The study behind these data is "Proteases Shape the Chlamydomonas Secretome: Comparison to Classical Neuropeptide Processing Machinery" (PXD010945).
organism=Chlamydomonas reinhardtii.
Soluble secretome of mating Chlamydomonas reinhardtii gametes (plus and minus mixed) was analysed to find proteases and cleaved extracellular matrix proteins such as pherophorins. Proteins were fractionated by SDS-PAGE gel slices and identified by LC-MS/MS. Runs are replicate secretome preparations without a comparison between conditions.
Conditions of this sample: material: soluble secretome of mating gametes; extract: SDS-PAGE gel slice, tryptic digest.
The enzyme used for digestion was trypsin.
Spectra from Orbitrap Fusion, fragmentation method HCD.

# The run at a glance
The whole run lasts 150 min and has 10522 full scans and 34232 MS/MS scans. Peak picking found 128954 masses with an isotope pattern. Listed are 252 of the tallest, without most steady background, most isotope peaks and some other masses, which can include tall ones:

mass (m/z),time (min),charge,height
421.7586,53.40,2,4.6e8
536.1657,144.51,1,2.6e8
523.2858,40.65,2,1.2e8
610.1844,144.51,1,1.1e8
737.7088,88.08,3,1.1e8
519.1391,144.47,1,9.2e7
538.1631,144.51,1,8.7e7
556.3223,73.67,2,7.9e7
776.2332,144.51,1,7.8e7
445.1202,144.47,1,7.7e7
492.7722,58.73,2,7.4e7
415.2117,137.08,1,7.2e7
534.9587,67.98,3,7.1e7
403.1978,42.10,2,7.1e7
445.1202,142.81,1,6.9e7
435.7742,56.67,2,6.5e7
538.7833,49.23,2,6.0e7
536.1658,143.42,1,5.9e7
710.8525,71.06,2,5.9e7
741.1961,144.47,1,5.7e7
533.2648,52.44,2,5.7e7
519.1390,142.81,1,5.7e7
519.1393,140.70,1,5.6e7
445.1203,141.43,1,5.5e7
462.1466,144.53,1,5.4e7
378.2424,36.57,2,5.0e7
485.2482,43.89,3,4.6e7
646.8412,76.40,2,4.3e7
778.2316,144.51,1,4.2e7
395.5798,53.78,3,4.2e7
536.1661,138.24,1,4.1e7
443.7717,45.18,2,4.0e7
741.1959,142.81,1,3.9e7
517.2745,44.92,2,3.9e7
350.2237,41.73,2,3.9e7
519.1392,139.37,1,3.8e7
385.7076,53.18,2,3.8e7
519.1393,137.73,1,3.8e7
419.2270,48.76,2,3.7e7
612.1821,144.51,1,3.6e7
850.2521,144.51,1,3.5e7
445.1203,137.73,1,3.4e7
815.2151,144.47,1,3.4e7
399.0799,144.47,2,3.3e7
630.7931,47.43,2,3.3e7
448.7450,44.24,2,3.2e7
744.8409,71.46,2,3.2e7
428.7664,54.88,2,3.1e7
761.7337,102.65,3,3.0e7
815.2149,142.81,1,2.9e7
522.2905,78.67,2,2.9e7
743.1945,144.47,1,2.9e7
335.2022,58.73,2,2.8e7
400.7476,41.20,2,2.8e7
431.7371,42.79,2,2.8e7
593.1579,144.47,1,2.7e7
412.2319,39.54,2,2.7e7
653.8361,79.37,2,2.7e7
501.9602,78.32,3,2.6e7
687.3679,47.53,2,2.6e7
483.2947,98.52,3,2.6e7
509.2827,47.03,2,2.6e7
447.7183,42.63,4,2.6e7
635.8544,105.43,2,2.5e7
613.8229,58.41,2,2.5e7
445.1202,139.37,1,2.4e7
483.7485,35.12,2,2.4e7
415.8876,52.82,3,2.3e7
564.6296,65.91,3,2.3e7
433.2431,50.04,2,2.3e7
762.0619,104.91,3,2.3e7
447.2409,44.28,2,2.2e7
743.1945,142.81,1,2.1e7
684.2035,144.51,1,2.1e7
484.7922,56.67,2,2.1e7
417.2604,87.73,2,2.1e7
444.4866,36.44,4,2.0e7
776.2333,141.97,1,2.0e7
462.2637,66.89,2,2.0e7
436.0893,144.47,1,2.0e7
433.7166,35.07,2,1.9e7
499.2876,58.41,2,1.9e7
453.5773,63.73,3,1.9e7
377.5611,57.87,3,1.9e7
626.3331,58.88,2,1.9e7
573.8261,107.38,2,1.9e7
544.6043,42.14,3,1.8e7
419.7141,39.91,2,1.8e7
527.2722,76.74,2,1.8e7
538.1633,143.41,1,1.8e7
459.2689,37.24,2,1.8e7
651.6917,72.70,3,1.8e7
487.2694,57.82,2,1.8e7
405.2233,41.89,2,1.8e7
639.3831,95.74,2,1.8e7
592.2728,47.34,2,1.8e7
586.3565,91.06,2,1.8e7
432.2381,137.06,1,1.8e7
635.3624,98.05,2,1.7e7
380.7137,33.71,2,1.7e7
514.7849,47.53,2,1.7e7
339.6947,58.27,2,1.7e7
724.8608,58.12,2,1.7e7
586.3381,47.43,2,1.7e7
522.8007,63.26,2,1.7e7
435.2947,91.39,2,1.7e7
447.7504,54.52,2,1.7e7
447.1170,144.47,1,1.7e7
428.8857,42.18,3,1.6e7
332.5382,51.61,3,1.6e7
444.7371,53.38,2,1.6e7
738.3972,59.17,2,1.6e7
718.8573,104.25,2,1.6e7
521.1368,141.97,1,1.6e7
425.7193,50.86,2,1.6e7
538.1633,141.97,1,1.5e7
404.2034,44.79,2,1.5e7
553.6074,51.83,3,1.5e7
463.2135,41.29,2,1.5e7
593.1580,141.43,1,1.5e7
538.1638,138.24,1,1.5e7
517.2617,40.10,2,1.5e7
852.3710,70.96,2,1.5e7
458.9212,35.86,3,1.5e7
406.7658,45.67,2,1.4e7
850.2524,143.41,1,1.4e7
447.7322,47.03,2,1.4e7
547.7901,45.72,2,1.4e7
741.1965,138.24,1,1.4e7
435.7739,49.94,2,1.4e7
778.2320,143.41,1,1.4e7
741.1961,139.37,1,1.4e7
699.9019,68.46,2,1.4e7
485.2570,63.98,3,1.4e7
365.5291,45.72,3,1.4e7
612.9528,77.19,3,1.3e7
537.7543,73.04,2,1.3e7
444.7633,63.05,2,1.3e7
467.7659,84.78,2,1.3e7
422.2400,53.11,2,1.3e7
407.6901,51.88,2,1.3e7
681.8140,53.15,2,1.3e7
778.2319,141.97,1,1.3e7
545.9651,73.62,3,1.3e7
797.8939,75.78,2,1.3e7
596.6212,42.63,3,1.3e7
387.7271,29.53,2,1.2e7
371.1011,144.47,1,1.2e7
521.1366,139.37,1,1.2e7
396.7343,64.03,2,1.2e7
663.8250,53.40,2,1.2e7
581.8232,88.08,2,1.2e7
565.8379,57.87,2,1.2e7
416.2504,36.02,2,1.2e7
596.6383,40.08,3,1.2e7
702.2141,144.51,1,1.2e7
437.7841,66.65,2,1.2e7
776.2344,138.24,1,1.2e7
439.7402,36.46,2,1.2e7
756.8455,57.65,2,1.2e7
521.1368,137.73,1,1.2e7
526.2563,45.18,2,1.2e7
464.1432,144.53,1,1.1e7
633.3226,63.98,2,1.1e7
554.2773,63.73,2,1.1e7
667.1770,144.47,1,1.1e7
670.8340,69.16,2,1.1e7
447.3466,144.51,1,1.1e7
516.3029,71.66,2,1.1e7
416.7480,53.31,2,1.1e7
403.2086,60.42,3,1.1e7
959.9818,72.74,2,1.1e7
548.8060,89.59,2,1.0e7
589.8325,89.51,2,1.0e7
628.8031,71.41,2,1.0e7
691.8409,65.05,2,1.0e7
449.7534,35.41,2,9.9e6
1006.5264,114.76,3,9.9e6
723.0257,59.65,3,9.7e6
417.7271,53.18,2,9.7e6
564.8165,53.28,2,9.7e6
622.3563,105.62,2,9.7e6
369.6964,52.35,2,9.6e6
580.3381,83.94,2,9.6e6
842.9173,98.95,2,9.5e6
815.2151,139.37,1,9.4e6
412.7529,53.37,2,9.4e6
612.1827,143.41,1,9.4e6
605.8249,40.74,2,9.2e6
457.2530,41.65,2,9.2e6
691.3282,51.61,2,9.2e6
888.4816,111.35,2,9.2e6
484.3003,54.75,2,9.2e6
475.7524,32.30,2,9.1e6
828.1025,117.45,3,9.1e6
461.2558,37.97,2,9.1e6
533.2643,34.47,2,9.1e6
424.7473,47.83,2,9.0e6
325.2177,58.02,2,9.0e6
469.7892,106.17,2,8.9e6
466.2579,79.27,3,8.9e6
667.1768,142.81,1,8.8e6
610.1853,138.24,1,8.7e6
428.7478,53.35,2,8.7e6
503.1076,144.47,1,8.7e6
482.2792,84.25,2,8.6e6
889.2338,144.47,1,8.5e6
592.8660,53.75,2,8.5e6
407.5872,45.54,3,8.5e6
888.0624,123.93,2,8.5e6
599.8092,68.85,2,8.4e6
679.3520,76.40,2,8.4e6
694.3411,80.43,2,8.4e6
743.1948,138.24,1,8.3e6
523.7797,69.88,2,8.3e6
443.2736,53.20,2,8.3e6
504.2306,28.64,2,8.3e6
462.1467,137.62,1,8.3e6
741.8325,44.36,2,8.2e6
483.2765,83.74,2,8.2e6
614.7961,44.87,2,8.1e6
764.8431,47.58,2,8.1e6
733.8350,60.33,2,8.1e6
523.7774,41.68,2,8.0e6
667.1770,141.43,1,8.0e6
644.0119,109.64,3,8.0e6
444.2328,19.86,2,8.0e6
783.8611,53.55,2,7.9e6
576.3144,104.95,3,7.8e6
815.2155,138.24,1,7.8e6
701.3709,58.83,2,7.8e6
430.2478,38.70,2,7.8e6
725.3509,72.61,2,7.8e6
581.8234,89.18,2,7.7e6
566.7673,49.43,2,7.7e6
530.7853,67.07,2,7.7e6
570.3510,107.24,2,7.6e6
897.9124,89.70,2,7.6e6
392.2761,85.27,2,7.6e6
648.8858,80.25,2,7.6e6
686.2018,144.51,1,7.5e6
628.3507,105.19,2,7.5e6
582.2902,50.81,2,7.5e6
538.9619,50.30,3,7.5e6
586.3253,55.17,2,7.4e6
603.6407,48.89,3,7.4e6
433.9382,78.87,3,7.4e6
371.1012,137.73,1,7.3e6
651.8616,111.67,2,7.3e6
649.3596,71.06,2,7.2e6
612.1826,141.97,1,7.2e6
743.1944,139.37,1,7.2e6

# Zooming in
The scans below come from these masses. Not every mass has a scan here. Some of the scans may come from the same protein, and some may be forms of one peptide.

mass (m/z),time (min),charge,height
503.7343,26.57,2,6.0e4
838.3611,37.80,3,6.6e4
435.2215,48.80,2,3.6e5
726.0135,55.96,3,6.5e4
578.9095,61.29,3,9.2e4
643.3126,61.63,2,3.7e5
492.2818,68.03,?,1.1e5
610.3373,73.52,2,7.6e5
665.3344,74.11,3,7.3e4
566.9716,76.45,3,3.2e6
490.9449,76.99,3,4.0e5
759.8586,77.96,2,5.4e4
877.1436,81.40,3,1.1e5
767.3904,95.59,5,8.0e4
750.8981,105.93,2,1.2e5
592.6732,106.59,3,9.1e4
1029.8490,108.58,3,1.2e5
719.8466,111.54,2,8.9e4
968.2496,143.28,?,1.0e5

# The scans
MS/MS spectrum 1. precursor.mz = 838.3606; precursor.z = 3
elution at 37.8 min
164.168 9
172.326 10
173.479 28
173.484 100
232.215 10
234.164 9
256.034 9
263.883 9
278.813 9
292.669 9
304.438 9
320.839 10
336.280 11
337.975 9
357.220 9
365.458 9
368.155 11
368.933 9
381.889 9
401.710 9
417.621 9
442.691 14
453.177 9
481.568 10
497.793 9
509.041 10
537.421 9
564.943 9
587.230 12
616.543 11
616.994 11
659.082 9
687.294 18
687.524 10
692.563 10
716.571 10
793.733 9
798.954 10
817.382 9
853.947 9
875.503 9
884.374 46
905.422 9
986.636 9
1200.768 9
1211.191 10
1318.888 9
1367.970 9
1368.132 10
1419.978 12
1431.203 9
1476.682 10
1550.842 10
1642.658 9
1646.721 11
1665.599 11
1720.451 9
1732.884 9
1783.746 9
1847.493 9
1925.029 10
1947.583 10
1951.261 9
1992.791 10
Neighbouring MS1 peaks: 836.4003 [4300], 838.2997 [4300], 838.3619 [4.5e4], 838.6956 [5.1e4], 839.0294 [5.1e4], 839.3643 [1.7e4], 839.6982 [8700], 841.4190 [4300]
Ranking:
* EQQVTREDEEEAANPDQAEHST - about even, 60%
* anything else - about even, 40%
Explained peaks:
  884.374 y8+
  442.691 y8++
  1642.658 y15+
  687.294 b11++
  368.155 b3-H2O+

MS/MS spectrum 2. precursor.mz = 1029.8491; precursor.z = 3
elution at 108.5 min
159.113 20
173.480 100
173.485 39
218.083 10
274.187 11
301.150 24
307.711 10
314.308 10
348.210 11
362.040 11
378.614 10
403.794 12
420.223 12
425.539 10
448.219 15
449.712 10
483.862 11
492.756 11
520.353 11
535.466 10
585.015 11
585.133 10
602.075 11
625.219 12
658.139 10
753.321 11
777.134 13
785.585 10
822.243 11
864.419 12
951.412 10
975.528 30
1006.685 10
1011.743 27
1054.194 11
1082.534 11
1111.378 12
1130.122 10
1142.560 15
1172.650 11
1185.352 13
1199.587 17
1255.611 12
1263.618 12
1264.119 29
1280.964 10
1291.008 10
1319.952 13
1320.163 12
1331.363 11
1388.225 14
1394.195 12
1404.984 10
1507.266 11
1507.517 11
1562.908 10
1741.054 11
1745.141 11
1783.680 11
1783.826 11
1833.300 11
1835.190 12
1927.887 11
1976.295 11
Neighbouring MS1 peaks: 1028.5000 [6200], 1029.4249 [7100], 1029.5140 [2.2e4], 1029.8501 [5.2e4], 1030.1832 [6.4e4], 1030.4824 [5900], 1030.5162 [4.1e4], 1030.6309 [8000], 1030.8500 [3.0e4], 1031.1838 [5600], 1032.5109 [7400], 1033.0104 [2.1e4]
Ranking:
* SVNFIQNDNTIIC[+57.0215]SYVDKPGLGVYDVR as its M+1 isotope - highly likely, 90%
Explained peaks:
  274.187 y2+ +VR
  975.528 y9+
  864.419 y15++
  1142.560 y20++
  1199.587 y21++ +N
  1263.618 y22++ +Q
  1320.163 y23++ +I
  301.150 b3+ +SVN
  448.219 b4+ +F
  159.113 a2+
  420.223 a4+
  1264.119 y22++ M+1

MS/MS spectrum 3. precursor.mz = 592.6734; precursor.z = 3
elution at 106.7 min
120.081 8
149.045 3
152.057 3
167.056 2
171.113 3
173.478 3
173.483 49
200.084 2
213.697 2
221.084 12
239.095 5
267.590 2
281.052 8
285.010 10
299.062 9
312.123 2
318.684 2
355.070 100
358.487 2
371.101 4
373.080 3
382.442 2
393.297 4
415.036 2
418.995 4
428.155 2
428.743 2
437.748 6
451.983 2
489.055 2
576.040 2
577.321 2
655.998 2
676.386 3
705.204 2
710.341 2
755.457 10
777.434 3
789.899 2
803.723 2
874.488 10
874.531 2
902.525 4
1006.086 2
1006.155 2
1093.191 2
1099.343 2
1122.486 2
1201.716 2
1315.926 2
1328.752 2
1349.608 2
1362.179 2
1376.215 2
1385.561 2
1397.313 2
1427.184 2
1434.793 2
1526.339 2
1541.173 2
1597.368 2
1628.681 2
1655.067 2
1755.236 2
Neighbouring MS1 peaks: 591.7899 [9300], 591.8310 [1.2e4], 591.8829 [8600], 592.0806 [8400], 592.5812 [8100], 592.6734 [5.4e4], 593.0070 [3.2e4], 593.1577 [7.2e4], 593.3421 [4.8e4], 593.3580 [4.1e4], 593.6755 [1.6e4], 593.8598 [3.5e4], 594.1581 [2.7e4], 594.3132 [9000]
Ranking:
* FRPLIAGFPTVIDTTK - highly likely, 90%
Explained peaks:
  577.321 y5+
  676.386 y6+ +V
  777.434 y7+ +T
  874.488 y8+ +P
  437.748 y8++
  755.457 b7+
  902.525 b8+ +F
  428.743 y8-H2O++
  874.531 a8+
  120.081 imm F

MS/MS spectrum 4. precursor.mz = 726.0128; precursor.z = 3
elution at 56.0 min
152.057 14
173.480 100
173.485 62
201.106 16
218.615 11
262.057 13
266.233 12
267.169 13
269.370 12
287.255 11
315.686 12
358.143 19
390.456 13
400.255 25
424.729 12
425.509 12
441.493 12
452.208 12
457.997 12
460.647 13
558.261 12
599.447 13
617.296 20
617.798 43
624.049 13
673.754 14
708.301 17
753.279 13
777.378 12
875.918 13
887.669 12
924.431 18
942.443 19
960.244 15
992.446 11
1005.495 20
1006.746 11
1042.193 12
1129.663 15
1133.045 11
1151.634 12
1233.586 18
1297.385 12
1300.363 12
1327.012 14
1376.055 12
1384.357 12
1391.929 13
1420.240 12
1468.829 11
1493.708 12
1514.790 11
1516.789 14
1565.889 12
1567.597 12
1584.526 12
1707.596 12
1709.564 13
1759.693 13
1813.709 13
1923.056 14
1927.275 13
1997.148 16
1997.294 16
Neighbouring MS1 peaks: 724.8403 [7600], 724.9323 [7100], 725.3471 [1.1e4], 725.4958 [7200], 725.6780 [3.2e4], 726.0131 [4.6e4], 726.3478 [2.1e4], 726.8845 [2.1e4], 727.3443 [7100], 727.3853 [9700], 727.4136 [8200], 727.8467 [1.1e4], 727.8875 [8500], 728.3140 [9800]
Ranking: no confident match

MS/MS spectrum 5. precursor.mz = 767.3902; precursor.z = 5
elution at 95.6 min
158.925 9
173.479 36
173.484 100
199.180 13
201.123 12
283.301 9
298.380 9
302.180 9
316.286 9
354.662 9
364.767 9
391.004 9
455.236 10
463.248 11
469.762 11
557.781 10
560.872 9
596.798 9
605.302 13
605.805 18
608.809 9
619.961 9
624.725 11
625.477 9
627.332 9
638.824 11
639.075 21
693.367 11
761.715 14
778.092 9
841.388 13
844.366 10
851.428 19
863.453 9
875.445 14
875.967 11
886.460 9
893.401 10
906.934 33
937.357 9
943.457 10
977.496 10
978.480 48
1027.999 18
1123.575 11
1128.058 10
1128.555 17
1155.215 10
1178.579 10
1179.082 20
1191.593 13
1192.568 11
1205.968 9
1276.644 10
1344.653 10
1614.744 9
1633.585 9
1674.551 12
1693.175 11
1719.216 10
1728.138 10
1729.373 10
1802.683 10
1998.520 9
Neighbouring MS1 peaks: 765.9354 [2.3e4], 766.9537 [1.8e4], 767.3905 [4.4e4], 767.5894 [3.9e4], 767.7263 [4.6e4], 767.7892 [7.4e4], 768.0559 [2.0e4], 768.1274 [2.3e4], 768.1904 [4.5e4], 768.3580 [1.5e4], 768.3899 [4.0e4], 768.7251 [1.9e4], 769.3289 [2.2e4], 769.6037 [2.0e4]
Ranking:
* SLQHVQTIDTSAPVTSIEISFDQQHITTAEGSHVR - highly likely, 90%
Explained peaks:
  906.934 y16++
  1027.999 y18++ +EI
  1128.058 y20++ +SI
  1178.579 y21++ +T
  1276.644 y23++ +PV
  851.428 y23+++
  201.123 b2+ +SL
  693.367 b6+
  1123.575 b10+
  605.805 b11++ +S
  596.798 b11-H2O++
  1128.555 y20++ M+1
  1179.082 y21++ M+1

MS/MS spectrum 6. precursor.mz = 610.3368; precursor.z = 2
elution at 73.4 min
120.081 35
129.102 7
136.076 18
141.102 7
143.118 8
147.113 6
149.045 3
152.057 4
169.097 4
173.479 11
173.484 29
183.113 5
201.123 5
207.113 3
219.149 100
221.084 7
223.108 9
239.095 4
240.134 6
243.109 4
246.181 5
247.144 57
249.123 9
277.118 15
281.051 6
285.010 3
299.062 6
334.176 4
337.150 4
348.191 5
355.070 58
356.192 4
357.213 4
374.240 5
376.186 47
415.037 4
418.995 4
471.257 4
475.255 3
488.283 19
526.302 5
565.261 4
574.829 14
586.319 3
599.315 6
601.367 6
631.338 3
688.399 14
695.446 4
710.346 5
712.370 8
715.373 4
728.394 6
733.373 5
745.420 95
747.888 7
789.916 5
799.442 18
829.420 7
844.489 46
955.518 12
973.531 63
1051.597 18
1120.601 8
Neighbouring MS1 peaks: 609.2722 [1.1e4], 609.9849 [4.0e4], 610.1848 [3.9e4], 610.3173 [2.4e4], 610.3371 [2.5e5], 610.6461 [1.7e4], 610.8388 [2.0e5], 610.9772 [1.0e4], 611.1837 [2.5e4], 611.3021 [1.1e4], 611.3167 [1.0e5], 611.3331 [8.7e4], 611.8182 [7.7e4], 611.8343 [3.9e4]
Ranking:
* VFEVGSLNQVK - almost certain, 99%
Explained peaks:
  147.113 y1+ +K
  246.181 y2+ +V
  374.240 y3+ +Q
  488.283 y4+ +N
  601.367 y5+ +L
  688.399 y6+ +S
  745.420 y7+ +G
  844.489 y8+ +V
  973.531 y9+ +E
  1120.601 y10+ +F
  247.144 b2+ +VF
  376.186 b3+ +E
  475.255 b4+ +V
  129.102 y1-H2O+
  357.213 y3-NH3+
  471.257 y4-NH3+
  728.394 y7-NH3+
  955.518 y9-H2O+
  219.149 a2+
  348.191 a3+
  183.113 int. SL-H2O
  201.123 int. SL
  243.109 int. NQ
  249.123 int. FE-CO
  277.118 int. FE
  356.192 int. LNQ
  120.081 imm F

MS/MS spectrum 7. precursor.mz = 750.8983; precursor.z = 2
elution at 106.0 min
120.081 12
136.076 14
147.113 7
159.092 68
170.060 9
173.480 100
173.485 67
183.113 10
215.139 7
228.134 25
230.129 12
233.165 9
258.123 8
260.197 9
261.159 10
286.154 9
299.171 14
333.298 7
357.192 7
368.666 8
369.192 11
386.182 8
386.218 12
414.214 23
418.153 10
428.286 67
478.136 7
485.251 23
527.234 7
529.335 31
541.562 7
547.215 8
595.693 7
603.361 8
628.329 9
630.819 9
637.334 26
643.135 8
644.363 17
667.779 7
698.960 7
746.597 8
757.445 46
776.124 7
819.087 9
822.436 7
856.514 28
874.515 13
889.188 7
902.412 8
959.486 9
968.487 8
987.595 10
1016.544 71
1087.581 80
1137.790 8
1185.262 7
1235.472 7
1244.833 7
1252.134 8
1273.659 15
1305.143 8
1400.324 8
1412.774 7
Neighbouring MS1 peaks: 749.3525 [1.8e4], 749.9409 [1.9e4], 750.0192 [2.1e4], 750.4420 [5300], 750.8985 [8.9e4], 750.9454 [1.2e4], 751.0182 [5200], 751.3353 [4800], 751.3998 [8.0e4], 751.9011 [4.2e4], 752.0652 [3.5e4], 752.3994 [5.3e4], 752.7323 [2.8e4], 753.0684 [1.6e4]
Ranking:
* GAVWAC[+57.0215]VLDTPALK - almost certain, 99%
Explained peaks:
  147.113 y1+ +K
  260.197 y2+ +L
  428.286 y4+ +PA
  529.335 y5+ +T
  644.363 y6+ +D
  757.445 y7+ +L
  856.514 y8+ +V
  1016.544 y9+ +C[+57.0215]
  1087.581 y10+ +A
  1273.659 y11+ +W
  637.334 y11++
  228.134 b3+ +GAV
  414.214 b4+ +W
  485.251 b5+ +A
  628.329 y11-H2O++
  386.218 a4+
  230.129 int. WA-CO
  258.123 int. WA
  286.154 int. VW
  357.192 int. AVW
  418.153 int. WAC[+57.0215]
  159.092 imm W

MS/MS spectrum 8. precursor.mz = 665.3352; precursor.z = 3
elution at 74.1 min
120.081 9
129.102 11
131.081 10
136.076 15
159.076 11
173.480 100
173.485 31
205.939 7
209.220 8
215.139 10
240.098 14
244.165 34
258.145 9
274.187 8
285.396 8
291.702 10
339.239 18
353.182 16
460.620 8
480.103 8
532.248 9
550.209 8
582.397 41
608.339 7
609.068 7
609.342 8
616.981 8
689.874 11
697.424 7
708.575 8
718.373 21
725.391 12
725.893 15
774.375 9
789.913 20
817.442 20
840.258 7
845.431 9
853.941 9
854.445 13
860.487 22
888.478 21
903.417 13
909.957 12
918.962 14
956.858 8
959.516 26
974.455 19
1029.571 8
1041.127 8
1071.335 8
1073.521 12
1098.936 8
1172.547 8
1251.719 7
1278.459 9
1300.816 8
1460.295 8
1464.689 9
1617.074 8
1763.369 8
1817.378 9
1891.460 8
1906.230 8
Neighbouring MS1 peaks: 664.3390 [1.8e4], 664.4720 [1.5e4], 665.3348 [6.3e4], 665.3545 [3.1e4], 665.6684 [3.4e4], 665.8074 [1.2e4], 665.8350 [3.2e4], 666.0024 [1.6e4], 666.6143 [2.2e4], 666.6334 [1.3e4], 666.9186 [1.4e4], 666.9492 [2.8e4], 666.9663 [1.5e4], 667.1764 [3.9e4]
Ranking:
* ASEQEAYNLQYDPLKPK - almost certain, 99%
Explained peaks:
  244.165 y2+ +PK
  582.397 y5+ +PLK
  291.702 y5++
  697.424 y6+ +D
  860.487 y7+ +Y
  608.339 y10++ +NLQ
  689.874 y11++ +Y
  725.391 y12++ +A
  789.913 y13++ +E
  853.941 y14++ +Q
  159.076 b2+ +AS
  129.102 y1-H2O+
  845.431 y14-NH3++
  909.957 y15-NH3++
  131.081 a2+
  339.239 int. PLK
  136.076 imm Y
  725.893 y12++ M+1
  854.445 y14++ M+1

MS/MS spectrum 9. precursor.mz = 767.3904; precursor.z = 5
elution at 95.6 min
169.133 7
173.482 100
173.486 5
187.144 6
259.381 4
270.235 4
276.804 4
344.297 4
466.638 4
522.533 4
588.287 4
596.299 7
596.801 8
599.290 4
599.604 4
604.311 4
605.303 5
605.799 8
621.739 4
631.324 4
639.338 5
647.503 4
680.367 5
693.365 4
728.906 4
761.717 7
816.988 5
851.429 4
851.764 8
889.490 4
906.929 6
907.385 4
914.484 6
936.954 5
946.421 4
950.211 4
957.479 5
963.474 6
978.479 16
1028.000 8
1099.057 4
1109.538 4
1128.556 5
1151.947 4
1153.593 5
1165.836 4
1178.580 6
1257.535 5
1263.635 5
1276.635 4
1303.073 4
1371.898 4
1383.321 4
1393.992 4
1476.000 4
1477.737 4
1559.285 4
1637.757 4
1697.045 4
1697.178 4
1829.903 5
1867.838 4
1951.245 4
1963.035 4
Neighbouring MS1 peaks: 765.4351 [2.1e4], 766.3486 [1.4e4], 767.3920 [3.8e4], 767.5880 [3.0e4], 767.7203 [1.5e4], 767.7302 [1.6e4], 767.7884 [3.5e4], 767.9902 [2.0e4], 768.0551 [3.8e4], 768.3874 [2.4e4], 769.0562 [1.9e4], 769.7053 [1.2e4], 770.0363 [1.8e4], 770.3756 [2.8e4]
The same precursor as scan 5 and at about the same time. The peaks in common include that scan's b6+, b11++, y16++, y18++, y21++, y23++ and y23+++.
Ranking:
* SLQHVQTIDTSAPVTSIEISFDQQHITTAEGSHVR - highly likely, 90%
Explained peaks:
  957.479 y9+
  604.311 y11++ +HI
  906.929 y16++
  963.474 y17++ +I
  1028.000 y18++ +E
  1178.580 y21++ +TSI
  1276.635 y23++ +PV
  851.429 y23+++
  693.365 b6+
  605.799 b11++
  1477.737 b14+ +APV
  1829.903 b34++
  889.490 b8-H2O+
  596.801 b11-H2O++
  1263.635 b12-H2O+
  851.764 y23+++ M+1

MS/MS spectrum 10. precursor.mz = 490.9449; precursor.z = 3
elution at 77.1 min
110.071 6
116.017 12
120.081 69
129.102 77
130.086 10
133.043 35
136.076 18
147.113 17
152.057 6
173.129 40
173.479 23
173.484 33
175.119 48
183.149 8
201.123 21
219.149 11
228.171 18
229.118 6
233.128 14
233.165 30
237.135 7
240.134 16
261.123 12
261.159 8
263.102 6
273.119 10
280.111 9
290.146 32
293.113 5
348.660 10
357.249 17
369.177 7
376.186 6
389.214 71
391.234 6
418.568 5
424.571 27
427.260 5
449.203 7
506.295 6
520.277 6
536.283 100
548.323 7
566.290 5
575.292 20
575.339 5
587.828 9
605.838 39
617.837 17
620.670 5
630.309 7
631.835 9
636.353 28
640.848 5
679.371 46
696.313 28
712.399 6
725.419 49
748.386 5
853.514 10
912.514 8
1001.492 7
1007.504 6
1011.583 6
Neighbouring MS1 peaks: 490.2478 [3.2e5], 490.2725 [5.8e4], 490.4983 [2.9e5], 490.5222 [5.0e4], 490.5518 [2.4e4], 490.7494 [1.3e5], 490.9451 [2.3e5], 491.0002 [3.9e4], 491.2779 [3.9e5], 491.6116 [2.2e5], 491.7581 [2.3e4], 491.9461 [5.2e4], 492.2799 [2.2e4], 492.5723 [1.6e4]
Ranking:
* IFDLEKPAAEPLK - almost certain, 99%
Explained peaks:
  147.113 y1+ +K
  357.249 y3+ +PL
  725.419 y7+
  853.514 y8+ +K
  427.260 y8++
  548.323 y10++ +LE
  605.838 y11++ +D
  679.371 y12++ +F
  261.159 b2+ +IF
  376.186 b3+ +D
  129.102 y1-H2O+
  130.086 y1-NH3+
  233.165 a2+
  240.134 int. PAA
  369.177 int. PAAE
  120.081 imm F
Likely co-fragmented peptide: VKYELDKDTGLC[+57.0215]FVDR, 4+, precursor 490.25. Ions: y1+ 175.119, b2+ 228.171, y2+ 290.146, y3+ 389.214, b3+ 391.234, b4+ 520.277, y4+ 536.283, y5+ 696.313, b6+ 748.386

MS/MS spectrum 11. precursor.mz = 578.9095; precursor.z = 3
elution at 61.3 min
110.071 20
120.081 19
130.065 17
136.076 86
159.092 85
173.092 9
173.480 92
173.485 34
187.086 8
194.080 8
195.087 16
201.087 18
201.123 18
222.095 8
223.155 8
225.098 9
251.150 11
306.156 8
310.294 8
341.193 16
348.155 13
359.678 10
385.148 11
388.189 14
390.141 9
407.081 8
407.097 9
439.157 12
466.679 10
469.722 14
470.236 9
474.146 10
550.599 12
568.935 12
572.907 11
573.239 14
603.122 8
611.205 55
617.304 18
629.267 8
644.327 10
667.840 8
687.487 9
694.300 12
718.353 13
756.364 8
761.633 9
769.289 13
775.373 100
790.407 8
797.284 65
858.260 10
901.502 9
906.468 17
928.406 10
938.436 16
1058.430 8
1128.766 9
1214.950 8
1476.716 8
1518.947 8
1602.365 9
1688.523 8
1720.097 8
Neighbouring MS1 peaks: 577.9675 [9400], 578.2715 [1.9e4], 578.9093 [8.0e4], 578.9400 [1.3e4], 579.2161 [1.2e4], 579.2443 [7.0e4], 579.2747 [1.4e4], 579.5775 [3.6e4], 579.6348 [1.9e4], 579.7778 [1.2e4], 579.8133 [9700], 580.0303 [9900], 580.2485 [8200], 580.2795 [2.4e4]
Ranking:
* HGEN[+0.9840]GDWYGTFEGHK - almost certain, 98%
Explained peaks:
  341.193 y3+ +GHK
  470.236 y4+ +E
  617.304 y5+ +F
  718.353 y6+ +T
  359.678 y6++
  775.373 y7+ +G
  388.189 y7++
  938.436 y8+ +Y
  469.722 y8++
  195.087 b2+ +HG
  439.157 b4+ +EN[+0.9840]
  611.205 b6+ +GD
  797.284 b7+ +W
  390.141 b7-H2O++
  769.289 a7+
  572.907 precursor-H2O+++
  573.239 precursor-NH3+++
  110.071 imm H
  120.081 imm F
  136.076 imm Y
  159.092 imm W

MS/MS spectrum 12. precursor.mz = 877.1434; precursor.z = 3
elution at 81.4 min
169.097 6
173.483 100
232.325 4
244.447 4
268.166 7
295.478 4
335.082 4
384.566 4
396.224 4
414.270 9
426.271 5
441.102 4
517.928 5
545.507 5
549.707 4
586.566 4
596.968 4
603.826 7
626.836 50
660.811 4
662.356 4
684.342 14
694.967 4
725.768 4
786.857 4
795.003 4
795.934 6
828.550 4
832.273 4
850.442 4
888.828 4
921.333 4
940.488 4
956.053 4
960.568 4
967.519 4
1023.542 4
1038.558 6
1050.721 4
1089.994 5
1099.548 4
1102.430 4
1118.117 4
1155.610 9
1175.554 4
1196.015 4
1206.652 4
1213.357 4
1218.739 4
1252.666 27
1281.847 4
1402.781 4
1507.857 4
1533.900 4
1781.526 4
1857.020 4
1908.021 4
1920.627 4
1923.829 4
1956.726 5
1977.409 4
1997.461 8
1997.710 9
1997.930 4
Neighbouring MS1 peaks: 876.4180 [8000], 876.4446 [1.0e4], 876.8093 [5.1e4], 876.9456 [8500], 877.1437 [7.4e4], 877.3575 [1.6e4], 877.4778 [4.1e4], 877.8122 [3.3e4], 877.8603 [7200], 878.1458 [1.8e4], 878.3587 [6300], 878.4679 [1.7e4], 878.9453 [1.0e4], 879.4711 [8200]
Ranking:
* VAAALTGSPGAAAPAVAPPTQQGAALVDR as its M+1 isotope - highly likely, 90%
Explained peaks:
  1155.610 y11+
  1252.666 y12+ +P
  626.836 y12++
  662.356 y13++ +A
  795.934 y16++ +PAV
  426.271 b5+
  967.519 b12+
  1038.558 b13+ +A
  1206.652 b15+ +PA
  940.488 y9-NH3+
  268.166 int. PAV

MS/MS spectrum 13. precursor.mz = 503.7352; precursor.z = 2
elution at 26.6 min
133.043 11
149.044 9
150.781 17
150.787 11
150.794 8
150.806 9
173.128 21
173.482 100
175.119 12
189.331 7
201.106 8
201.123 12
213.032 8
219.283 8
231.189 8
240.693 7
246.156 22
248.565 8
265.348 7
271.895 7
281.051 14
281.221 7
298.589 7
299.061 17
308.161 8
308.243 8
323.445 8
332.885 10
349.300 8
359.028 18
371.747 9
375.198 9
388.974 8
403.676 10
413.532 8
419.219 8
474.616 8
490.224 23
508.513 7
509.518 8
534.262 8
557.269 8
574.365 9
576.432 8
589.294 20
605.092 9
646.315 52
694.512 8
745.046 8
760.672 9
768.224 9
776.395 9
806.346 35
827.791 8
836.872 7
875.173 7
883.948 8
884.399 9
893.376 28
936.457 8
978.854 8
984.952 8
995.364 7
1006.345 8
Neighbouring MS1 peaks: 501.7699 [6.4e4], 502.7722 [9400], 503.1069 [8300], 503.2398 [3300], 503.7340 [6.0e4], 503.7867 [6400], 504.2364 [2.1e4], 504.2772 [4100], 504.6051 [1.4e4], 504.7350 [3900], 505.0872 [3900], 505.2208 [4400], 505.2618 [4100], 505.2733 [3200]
Ranking:
* LSC[+57.0215]GVDEAR - almost certain, 99%
Explained peaks:
  175.119 y1+ +R
  246.156 y2+ +A
  375.198 y3+ +E
  490.224 y4+ +D
  589.294 y5+ +V
  646.315 y6+ +G
  806.346 y7+ +C[+57.0215]
  403.676 y7++
  893.376 y8+ +S
  201.123 b2+ +LS
  173.128 a2+
  133.043 imm C(cam)

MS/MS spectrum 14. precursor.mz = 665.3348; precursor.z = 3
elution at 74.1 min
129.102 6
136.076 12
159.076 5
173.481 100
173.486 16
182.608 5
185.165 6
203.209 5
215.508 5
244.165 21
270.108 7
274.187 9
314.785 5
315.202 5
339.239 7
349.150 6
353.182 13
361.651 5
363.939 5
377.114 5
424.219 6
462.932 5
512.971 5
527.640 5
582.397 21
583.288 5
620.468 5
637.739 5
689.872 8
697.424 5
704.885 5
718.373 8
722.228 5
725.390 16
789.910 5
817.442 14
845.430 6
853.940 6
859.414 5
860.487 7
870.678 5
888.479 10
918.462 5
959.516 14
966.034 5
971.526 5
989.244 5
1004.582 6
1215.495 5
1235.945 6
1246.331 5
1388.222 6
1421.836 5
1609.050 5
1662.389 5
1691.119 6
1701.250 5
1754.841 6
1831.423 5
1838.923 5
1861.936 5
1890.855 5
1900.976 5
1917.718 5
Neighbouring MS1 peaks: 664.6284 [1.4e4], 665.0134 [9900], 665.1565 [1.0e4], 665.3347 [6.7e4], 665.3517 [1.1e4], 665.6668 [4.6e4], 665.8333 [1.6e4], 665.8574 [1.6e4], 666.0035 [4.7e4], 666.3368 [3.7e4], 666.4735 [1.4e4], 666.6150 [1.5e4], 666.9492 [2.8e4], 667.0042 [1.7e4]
The same precursor as scan 8 and at about the same time. Shared peaks include scan 8's y2+, y5+, y6+, y7+, y11++, y12++, y13++ and y14++.
Ranking:
* ASEQEAYNLQYDPLKPK - almost certain, 99%
Explained peaks:
  244.165 y2+ +PK
  582.397 y5+ +PLK
  697.424 y6+ +D
  860.487 y7+ +Y
  689.872 y11++
  725.390 y12++ +A
  789.910 y13++ +E
  853.940 y14++ +Q
  918.462 y15++ +E
  159.076 b2+ +AS
  129.102 y1-H2O+
  971.526 y8-NH3+
  845.430 y14-NH3++
  270.108 b3-H2O+
  339.239 int. PLK
  349.150 int. AYN
  136.076 imm Y

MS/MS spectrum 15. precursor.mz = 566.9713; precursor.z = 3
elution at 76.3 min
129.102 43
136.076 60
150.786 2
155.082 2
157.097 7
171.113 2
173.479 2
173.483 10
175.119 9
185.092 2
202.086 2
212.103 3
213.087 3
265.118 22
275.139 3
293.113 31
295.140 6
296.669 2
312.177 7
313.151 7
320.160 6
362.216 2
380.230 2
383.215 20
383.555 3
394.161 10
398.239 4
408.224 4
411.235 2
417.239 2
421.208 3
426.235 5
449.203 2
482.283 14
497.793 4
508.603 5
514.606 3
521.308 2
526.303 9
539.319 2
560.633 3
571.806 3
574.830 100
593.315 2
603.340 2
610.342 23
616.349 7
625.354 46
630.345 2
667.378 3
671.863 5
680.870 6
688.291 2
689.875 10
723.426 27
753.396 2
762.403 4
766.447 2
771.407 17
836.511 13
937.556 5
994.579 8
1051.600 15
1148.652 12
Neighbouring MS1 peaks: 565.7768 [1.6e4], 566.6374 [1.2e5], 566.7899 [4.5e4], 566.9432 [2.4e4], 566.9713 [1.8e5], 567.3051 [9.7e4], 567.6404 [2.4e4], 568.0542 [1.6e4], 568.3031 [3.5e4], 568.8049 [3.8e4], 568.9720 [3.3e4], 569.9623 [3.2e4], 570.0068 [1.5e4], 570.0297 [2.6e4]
Ranking:
* GVYETPGGTILQVAHR as its M+1 isotope - highly likely, 90%
Explained peaks:
  175.119 y1+ +R
  312.177 y2+ +H
  383.215 y3+ +A
  482.283 y4+ +V
  610.342 y5+ +Q
  723.426 y6+ +L
  362.216 y6++
  836.511 y7+ +I
  937.556 y8+ +T
  994.579 y9+ +G
  497.793 y9++
  1051.600 y10+ +G
  526.303 y10++
  1148.652 y11+ +P
  574.830 y11++
  625.354 y12++ +T
  689.875 y13++ +E
  771.407 y14++ +Y
  514.606 y14+++
  157.097 b2+ +GV
  320.160 b3+ +Y
  449.203 b4+ +E
  762.403 b15++
  593.315 y5-NH3+
  616.349 y12-H2O++
  680.870 y13-H2O++
  753.396 b15-H2O++
  129.102 a2+
  421.208 a4+
  560.633 precursor-H2O+++
  155.082 int. PG
  171.113 int. VA
  212.103 int. PGG
  265.118 int. YE-CO
  293.113 int. YE
  313.151 int. TPGG
  394.161 int. YET
  426.235 int. PGGTI
  539.319 int. PGGTIL
  136.076 imm Y

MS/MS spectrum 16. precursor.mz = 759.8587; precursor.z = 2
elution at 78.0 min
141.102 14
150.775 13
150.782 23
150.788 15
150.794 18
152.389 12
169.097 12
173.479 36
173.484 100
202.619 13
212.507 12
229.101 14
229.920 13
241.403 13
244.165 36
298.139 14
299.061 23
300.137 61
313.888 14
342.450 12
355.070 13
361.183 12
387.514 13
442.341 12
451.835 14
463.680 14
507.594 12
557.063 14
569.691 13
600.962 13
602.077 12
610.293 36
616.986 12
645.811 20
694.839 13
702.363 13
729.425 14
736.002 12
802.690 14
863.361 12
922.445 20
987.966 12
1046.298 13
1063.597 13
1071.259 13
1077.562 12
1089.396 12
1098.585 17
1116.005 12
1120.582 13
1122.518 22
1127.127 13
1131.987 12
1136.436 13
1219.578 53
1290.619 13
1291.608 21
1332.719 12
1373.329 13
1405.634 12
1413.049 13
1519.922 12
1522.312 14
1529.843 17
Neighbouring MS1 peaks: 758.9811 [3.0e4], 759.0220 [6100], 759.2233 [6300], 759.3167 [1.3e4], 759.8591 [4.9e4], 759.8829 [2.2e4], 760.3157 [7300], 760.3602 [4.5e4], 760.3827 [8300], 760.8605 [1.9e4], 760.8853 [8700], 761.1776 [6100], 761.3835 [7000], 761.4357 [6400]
Ranking:
* MPAPAESASLC[+57.0215]WAK - highly likely, 90%
Explained peaks:
  922.445 y8+
  1122.518 y10+ +AE
  1219.578 y11+ +P
  610.293 y11++
  1290.619 y12+ +A
  645.811 y12++
  229.101 b2+ +MP
  300.137 b3+ +A
  298.139 int. PAE

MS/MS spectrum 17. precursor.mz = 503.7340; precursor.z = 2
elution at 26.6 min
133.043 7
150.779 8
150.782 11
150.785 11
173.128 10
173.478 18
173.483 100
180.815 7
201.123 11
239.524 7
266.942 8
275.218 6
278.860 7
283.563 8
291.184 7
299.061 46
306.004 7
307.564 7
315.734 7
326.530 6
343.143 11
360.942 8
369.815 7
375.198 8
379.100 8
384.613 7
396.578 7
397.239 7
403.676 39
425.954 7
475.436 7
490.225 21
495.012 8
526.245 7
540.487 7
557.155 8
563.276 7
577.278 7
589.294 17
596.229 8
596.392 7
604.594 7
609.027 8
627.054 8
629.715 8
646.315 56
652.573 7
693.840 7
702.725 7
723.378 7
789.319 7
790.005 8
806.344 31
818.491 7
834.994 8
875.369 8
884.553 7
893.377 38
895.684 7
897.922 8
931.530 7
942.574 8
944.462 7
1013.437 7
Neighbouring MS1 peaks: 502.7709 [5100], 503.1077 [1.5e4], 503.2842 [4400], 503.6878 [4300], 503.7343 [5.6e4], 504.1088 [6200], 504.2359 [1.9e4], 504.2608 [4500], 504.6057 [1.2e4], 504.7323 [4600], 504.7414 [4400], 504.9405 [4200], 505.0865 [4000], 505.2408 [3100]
Same precursor as scan 13 and at about the same time. Recurring here: that scan's b2+, y3+, y4+, y5+, y6+, y7+, y7++ and y8+.
Ranking:
* LSC[+57.0215]GVDEAR - almost certain, 99%
Explained peaks:
  375.198 y3+ +EAR
  490.225 y4+ +D
  589.294 y5+ +V
  646.315 y6+ +G
  806.344 y7+ +C[+57.0215]
  403.676 y7++
  893.377 y8+ +S
  201.123 b2+ +LS
  789.319 y7-NH3+
  875.369 y8-H2O+
  343.143 b3-H2O+
  173.128 a2+
  133.043 imm C(cam)

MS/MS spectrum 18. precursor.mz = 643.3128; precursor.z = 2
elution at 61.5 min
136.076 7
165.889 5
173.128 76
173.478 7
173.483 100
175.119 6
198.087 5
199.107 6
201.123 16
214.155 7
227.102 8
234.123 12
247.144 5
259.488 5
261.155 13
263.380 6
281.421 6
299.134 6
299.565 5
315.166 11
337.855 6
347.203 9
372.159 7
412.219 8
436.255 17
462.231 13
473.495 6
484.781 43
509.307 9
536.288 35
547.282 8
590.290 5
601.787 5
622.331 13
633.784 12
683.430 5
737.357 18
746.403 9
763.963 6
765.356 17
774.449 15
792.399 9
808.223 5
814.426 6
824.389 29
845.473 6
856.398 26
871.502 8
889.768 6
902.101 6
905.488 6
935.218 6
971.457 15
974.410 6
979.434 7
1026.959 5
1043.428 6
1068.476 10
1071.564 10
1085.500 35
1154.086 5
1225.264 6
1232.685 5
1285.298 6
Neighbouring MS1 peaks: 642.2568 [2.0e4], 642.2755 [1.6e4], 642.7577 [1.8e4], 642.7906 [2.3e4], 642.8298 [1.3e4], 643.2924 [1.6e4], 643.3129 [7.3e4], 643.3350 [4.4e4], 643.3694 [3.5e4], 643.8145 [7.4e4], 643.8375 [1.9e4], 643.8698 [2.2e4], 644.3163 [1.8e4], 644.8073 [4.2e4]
Ranking:
* TVNFSFQNSNK - almost certain, 99%
Explained peaks:
  261.155 y2+ +NK
  590.290 y5+ +QNS
  737.357 y6+ +F
  971.457 y8+ +FS
  1085.500 y9+ +N
  201.123 b2+ +TV
  315.166 b3+ +N
  462.231 b4+ +F
  824.389 b7+ +SFQ
  1068.476 y9-NH3+
  173.128 a2+

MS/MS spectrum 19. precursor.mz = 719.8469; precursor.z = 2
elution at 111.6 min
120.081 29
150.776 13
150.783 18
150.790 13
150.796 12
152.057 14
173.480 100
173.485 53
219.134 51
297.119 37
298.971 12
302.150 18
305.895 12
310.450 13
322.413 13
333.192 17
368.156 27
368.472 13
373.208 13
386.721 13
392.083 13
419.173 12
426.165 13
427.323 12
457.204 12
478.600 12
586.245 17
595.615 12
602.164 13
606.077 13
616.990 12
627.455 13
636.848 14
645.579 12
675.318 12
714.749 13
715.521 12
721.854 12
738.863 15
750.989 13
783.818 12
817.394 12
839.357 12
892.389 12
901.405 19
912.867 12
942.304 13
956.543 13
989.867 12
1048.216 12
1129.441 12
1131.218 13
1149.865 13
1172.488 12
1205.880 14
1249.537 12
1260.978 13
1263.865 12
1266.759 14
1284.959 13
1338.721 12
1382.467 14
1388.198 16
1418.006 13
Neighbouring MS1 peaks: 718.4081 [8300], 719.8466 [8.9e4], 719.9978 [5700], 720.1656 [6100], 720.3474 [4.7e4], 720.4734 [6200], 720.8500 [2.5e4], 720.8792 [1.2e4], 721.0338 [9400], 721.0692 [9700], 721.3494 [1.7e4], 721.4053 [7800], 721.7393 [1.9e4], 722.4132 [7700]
Ranking:
* EGQAAEPFAFTASL - highly likely, 90%
Explained peaks:
  219.134 y2+ +SL
  457.204 b5+
  586.245 b6+ +E
  901.405 b9+ +PFA
  373.208 y4-H2O+
  297.119 b3-H2O+
  368.156 b4-H2O+
  120.081 imm F

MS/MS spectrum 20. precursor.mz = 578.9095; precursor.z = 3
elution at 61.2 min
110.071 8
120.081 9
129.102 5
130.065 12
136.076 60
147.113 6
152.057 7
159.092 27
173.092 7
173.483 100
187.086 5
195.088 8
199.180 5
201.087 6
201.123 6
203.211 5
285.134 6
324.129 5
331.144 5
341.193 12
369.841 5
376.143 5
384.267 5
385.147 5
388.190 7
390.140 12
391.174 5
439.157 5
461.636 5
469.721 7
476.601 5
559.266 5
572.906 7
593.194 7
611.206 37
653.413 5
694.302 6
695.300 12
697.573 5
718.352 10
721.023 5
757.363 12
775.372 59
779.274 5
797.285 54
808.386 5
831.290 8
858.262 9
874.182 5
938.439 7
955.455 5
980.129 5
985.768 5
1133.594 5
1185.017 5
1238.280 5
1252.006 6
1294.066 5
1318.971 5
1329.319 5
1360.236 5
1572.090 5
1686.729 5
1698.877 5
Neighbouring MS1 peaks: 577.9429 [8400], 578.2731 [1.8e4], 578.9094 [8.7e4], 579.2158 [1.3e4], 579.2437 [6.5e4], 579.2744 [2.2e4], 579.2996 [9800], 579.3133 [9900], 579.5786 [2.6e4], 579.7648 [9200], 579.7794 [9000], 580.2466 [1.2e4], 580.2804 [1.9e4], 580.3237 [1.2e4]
The same precursor as scan 11 and at about the same time. The peaks in common include that scan's b6+, b7+, y3+, y6+, y7+, y7++, y8+ and y8++.
Ranking:
* HGEN[+0.9840]GDWYGTFEGHK - almost certain, 98%
Explained peaks:
  147.113 y1+ +K
  341.193 y3+ +GH
  718.352 y6+ +TFE
  775.372 y7+ +G
  388.190 y7++
  938.439 y8+ +Y
  469.721 y8++
  195.088 b2+ +HG
  324.129 b3+ +E
  439.157 b4+ +N[+0.9840]
  611.206 b6+ +GD
  797.285 b7+ +W
  129.102 y1-H2O+
  757.363 y7-H2O+
  593.194 b6-H2O+
  779.274 b7-H2O+
  390.140 b7-H2O++
  572.906 precursor-H2O+++
  110.071 imm H
  120.081 imm F
  136.076 imm Y
  159.092 imm W

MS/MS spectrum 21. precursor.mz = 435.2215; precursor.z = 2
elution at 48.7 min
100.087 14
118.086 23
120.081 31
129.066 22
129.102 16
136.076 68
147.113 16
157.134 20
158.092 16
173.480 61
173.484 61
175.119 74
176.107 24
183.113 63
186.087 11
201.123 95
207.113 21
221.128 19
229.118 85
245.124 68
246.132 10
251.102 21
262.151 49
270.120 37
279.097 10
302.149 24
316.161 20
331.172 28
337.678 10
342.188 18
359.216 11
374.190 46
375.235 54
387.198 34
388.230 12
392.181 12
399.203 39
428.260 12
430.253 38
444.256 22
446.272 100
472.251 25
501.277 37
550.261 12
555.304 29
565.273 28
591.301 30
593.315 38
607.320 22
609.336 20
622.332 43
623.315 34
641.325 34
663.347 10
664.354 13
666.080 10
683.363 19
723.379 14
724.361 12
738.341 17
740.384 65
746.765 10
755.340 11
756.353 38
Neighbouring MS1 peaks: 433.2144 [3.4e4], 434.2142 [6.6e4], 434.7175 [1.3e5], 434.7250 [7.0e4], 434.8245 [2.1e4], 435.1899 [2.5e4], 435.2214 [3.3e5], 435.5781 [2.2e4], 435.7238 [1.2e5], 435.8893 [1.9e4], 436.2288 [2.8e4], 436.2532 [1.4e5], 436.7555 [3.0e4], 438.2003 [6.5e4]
Ranking: unidentified

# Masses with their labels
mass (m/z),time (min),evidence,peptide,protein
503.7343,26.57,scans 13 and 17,LSC[+57.0215]GVDEAR,Uncharacterized protein (A8IHS0)
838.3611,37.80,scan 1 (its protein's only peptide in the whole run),EQQVTREDEEEAANPDQAEHST (uncertain),"Carboxypeptidase (A0A2K3E3E4), if the peptide is right (rests on one peptide)"
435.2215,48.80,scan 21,unlabelled,-
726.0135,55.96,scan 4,unlabelled,-
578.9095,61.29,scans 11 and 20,HGEN[+0.9840]GDWYGTFEGHK,Serine-threonine kinase receptor-associated protein (A8INH7)
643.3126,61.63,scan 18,TVNFSFQNSNK,Serine-threonine kinase receptor-associated protein (A8INH7)
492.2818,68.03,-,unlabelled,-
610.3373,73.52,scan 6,VFEVGSLNQVK,Serine-threonine kinase receptor-associated protein (A8INH7)
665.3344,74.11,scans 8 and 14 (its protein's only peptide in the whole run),ASEQEAYNLQYDPLKPK,Uncharacterized protein (A0A2K3E348) (rests on one peptide)
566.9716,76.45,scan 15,GVYETPGGTILQVAHR as its M+1 isotope,argininosuccinate synthase (A8J506)
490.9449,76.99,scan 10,IFDLEKPAAEPLK,Serine-threonine kinase receptor-associated protein (A8INH7)
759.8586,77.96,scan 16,MPAPAESASLC[+57.0215]WAK,Serine-threonine kinase receptor-associated protein (A8INH7)
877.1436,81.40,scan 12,VAAALTGSPGAAAPAVAPPTQQGAALVDR as its M+1 isotope,Uncharacterized protein (A8IHS0)
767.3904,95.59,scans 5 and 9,SLQHVQTIDTSAPVTSIEISFDQQHITTAEGSHVR,Serine-threonine kinase receptor-associated protein (A8INH7)
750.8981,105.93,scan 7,GAVWAC[+57.0215]VLDTPALK,Serine-threonine kinase receptor-associated protein (A8INH7)
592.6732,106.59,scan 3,FRPLIAGFPTVIDTTK,Isochorismatase-like domain-containing protein (A0A2K3DF63)
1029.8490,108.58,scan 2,SVNFIQNDNTIIC[+57.0215]SYVDKPGLGVYDVR as its M+1 isotope,Serine-threonine kinase receptor-associated protein (A8INH7)
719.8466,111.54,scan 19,EGQAAEPFAFTASL,Isochorismatase-like domain-containing protein (A0A2K3DF63)
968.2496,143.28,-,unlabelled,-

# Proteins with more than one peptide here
- Scans 2, 5, 6, 7, 9, 10, 11, 16, 18 and 20: 8 peptides of Serine-threonine kinase receptor-associated protein (CHLRE_06g302750v5, A8INH7). These scans cover residues 44-72, 104-114, 126-138, 148-220 and 224-237 of its 307 residues.
- Scans 3 and 19: 2 peptides of Isochorismatase-like domain-containing protein (CHLRE_09g403034v5, A0A2K3DF63). These scans cover residues 25-40 and 189-202 of its 202 residues.
- Scans 12, 13 and 17: 2 peptides of Uncharacterized protein (CHLRE_07g326100v5, A8IHS0). These scans cover residues 11-39 and 250-258 of its 439 residues.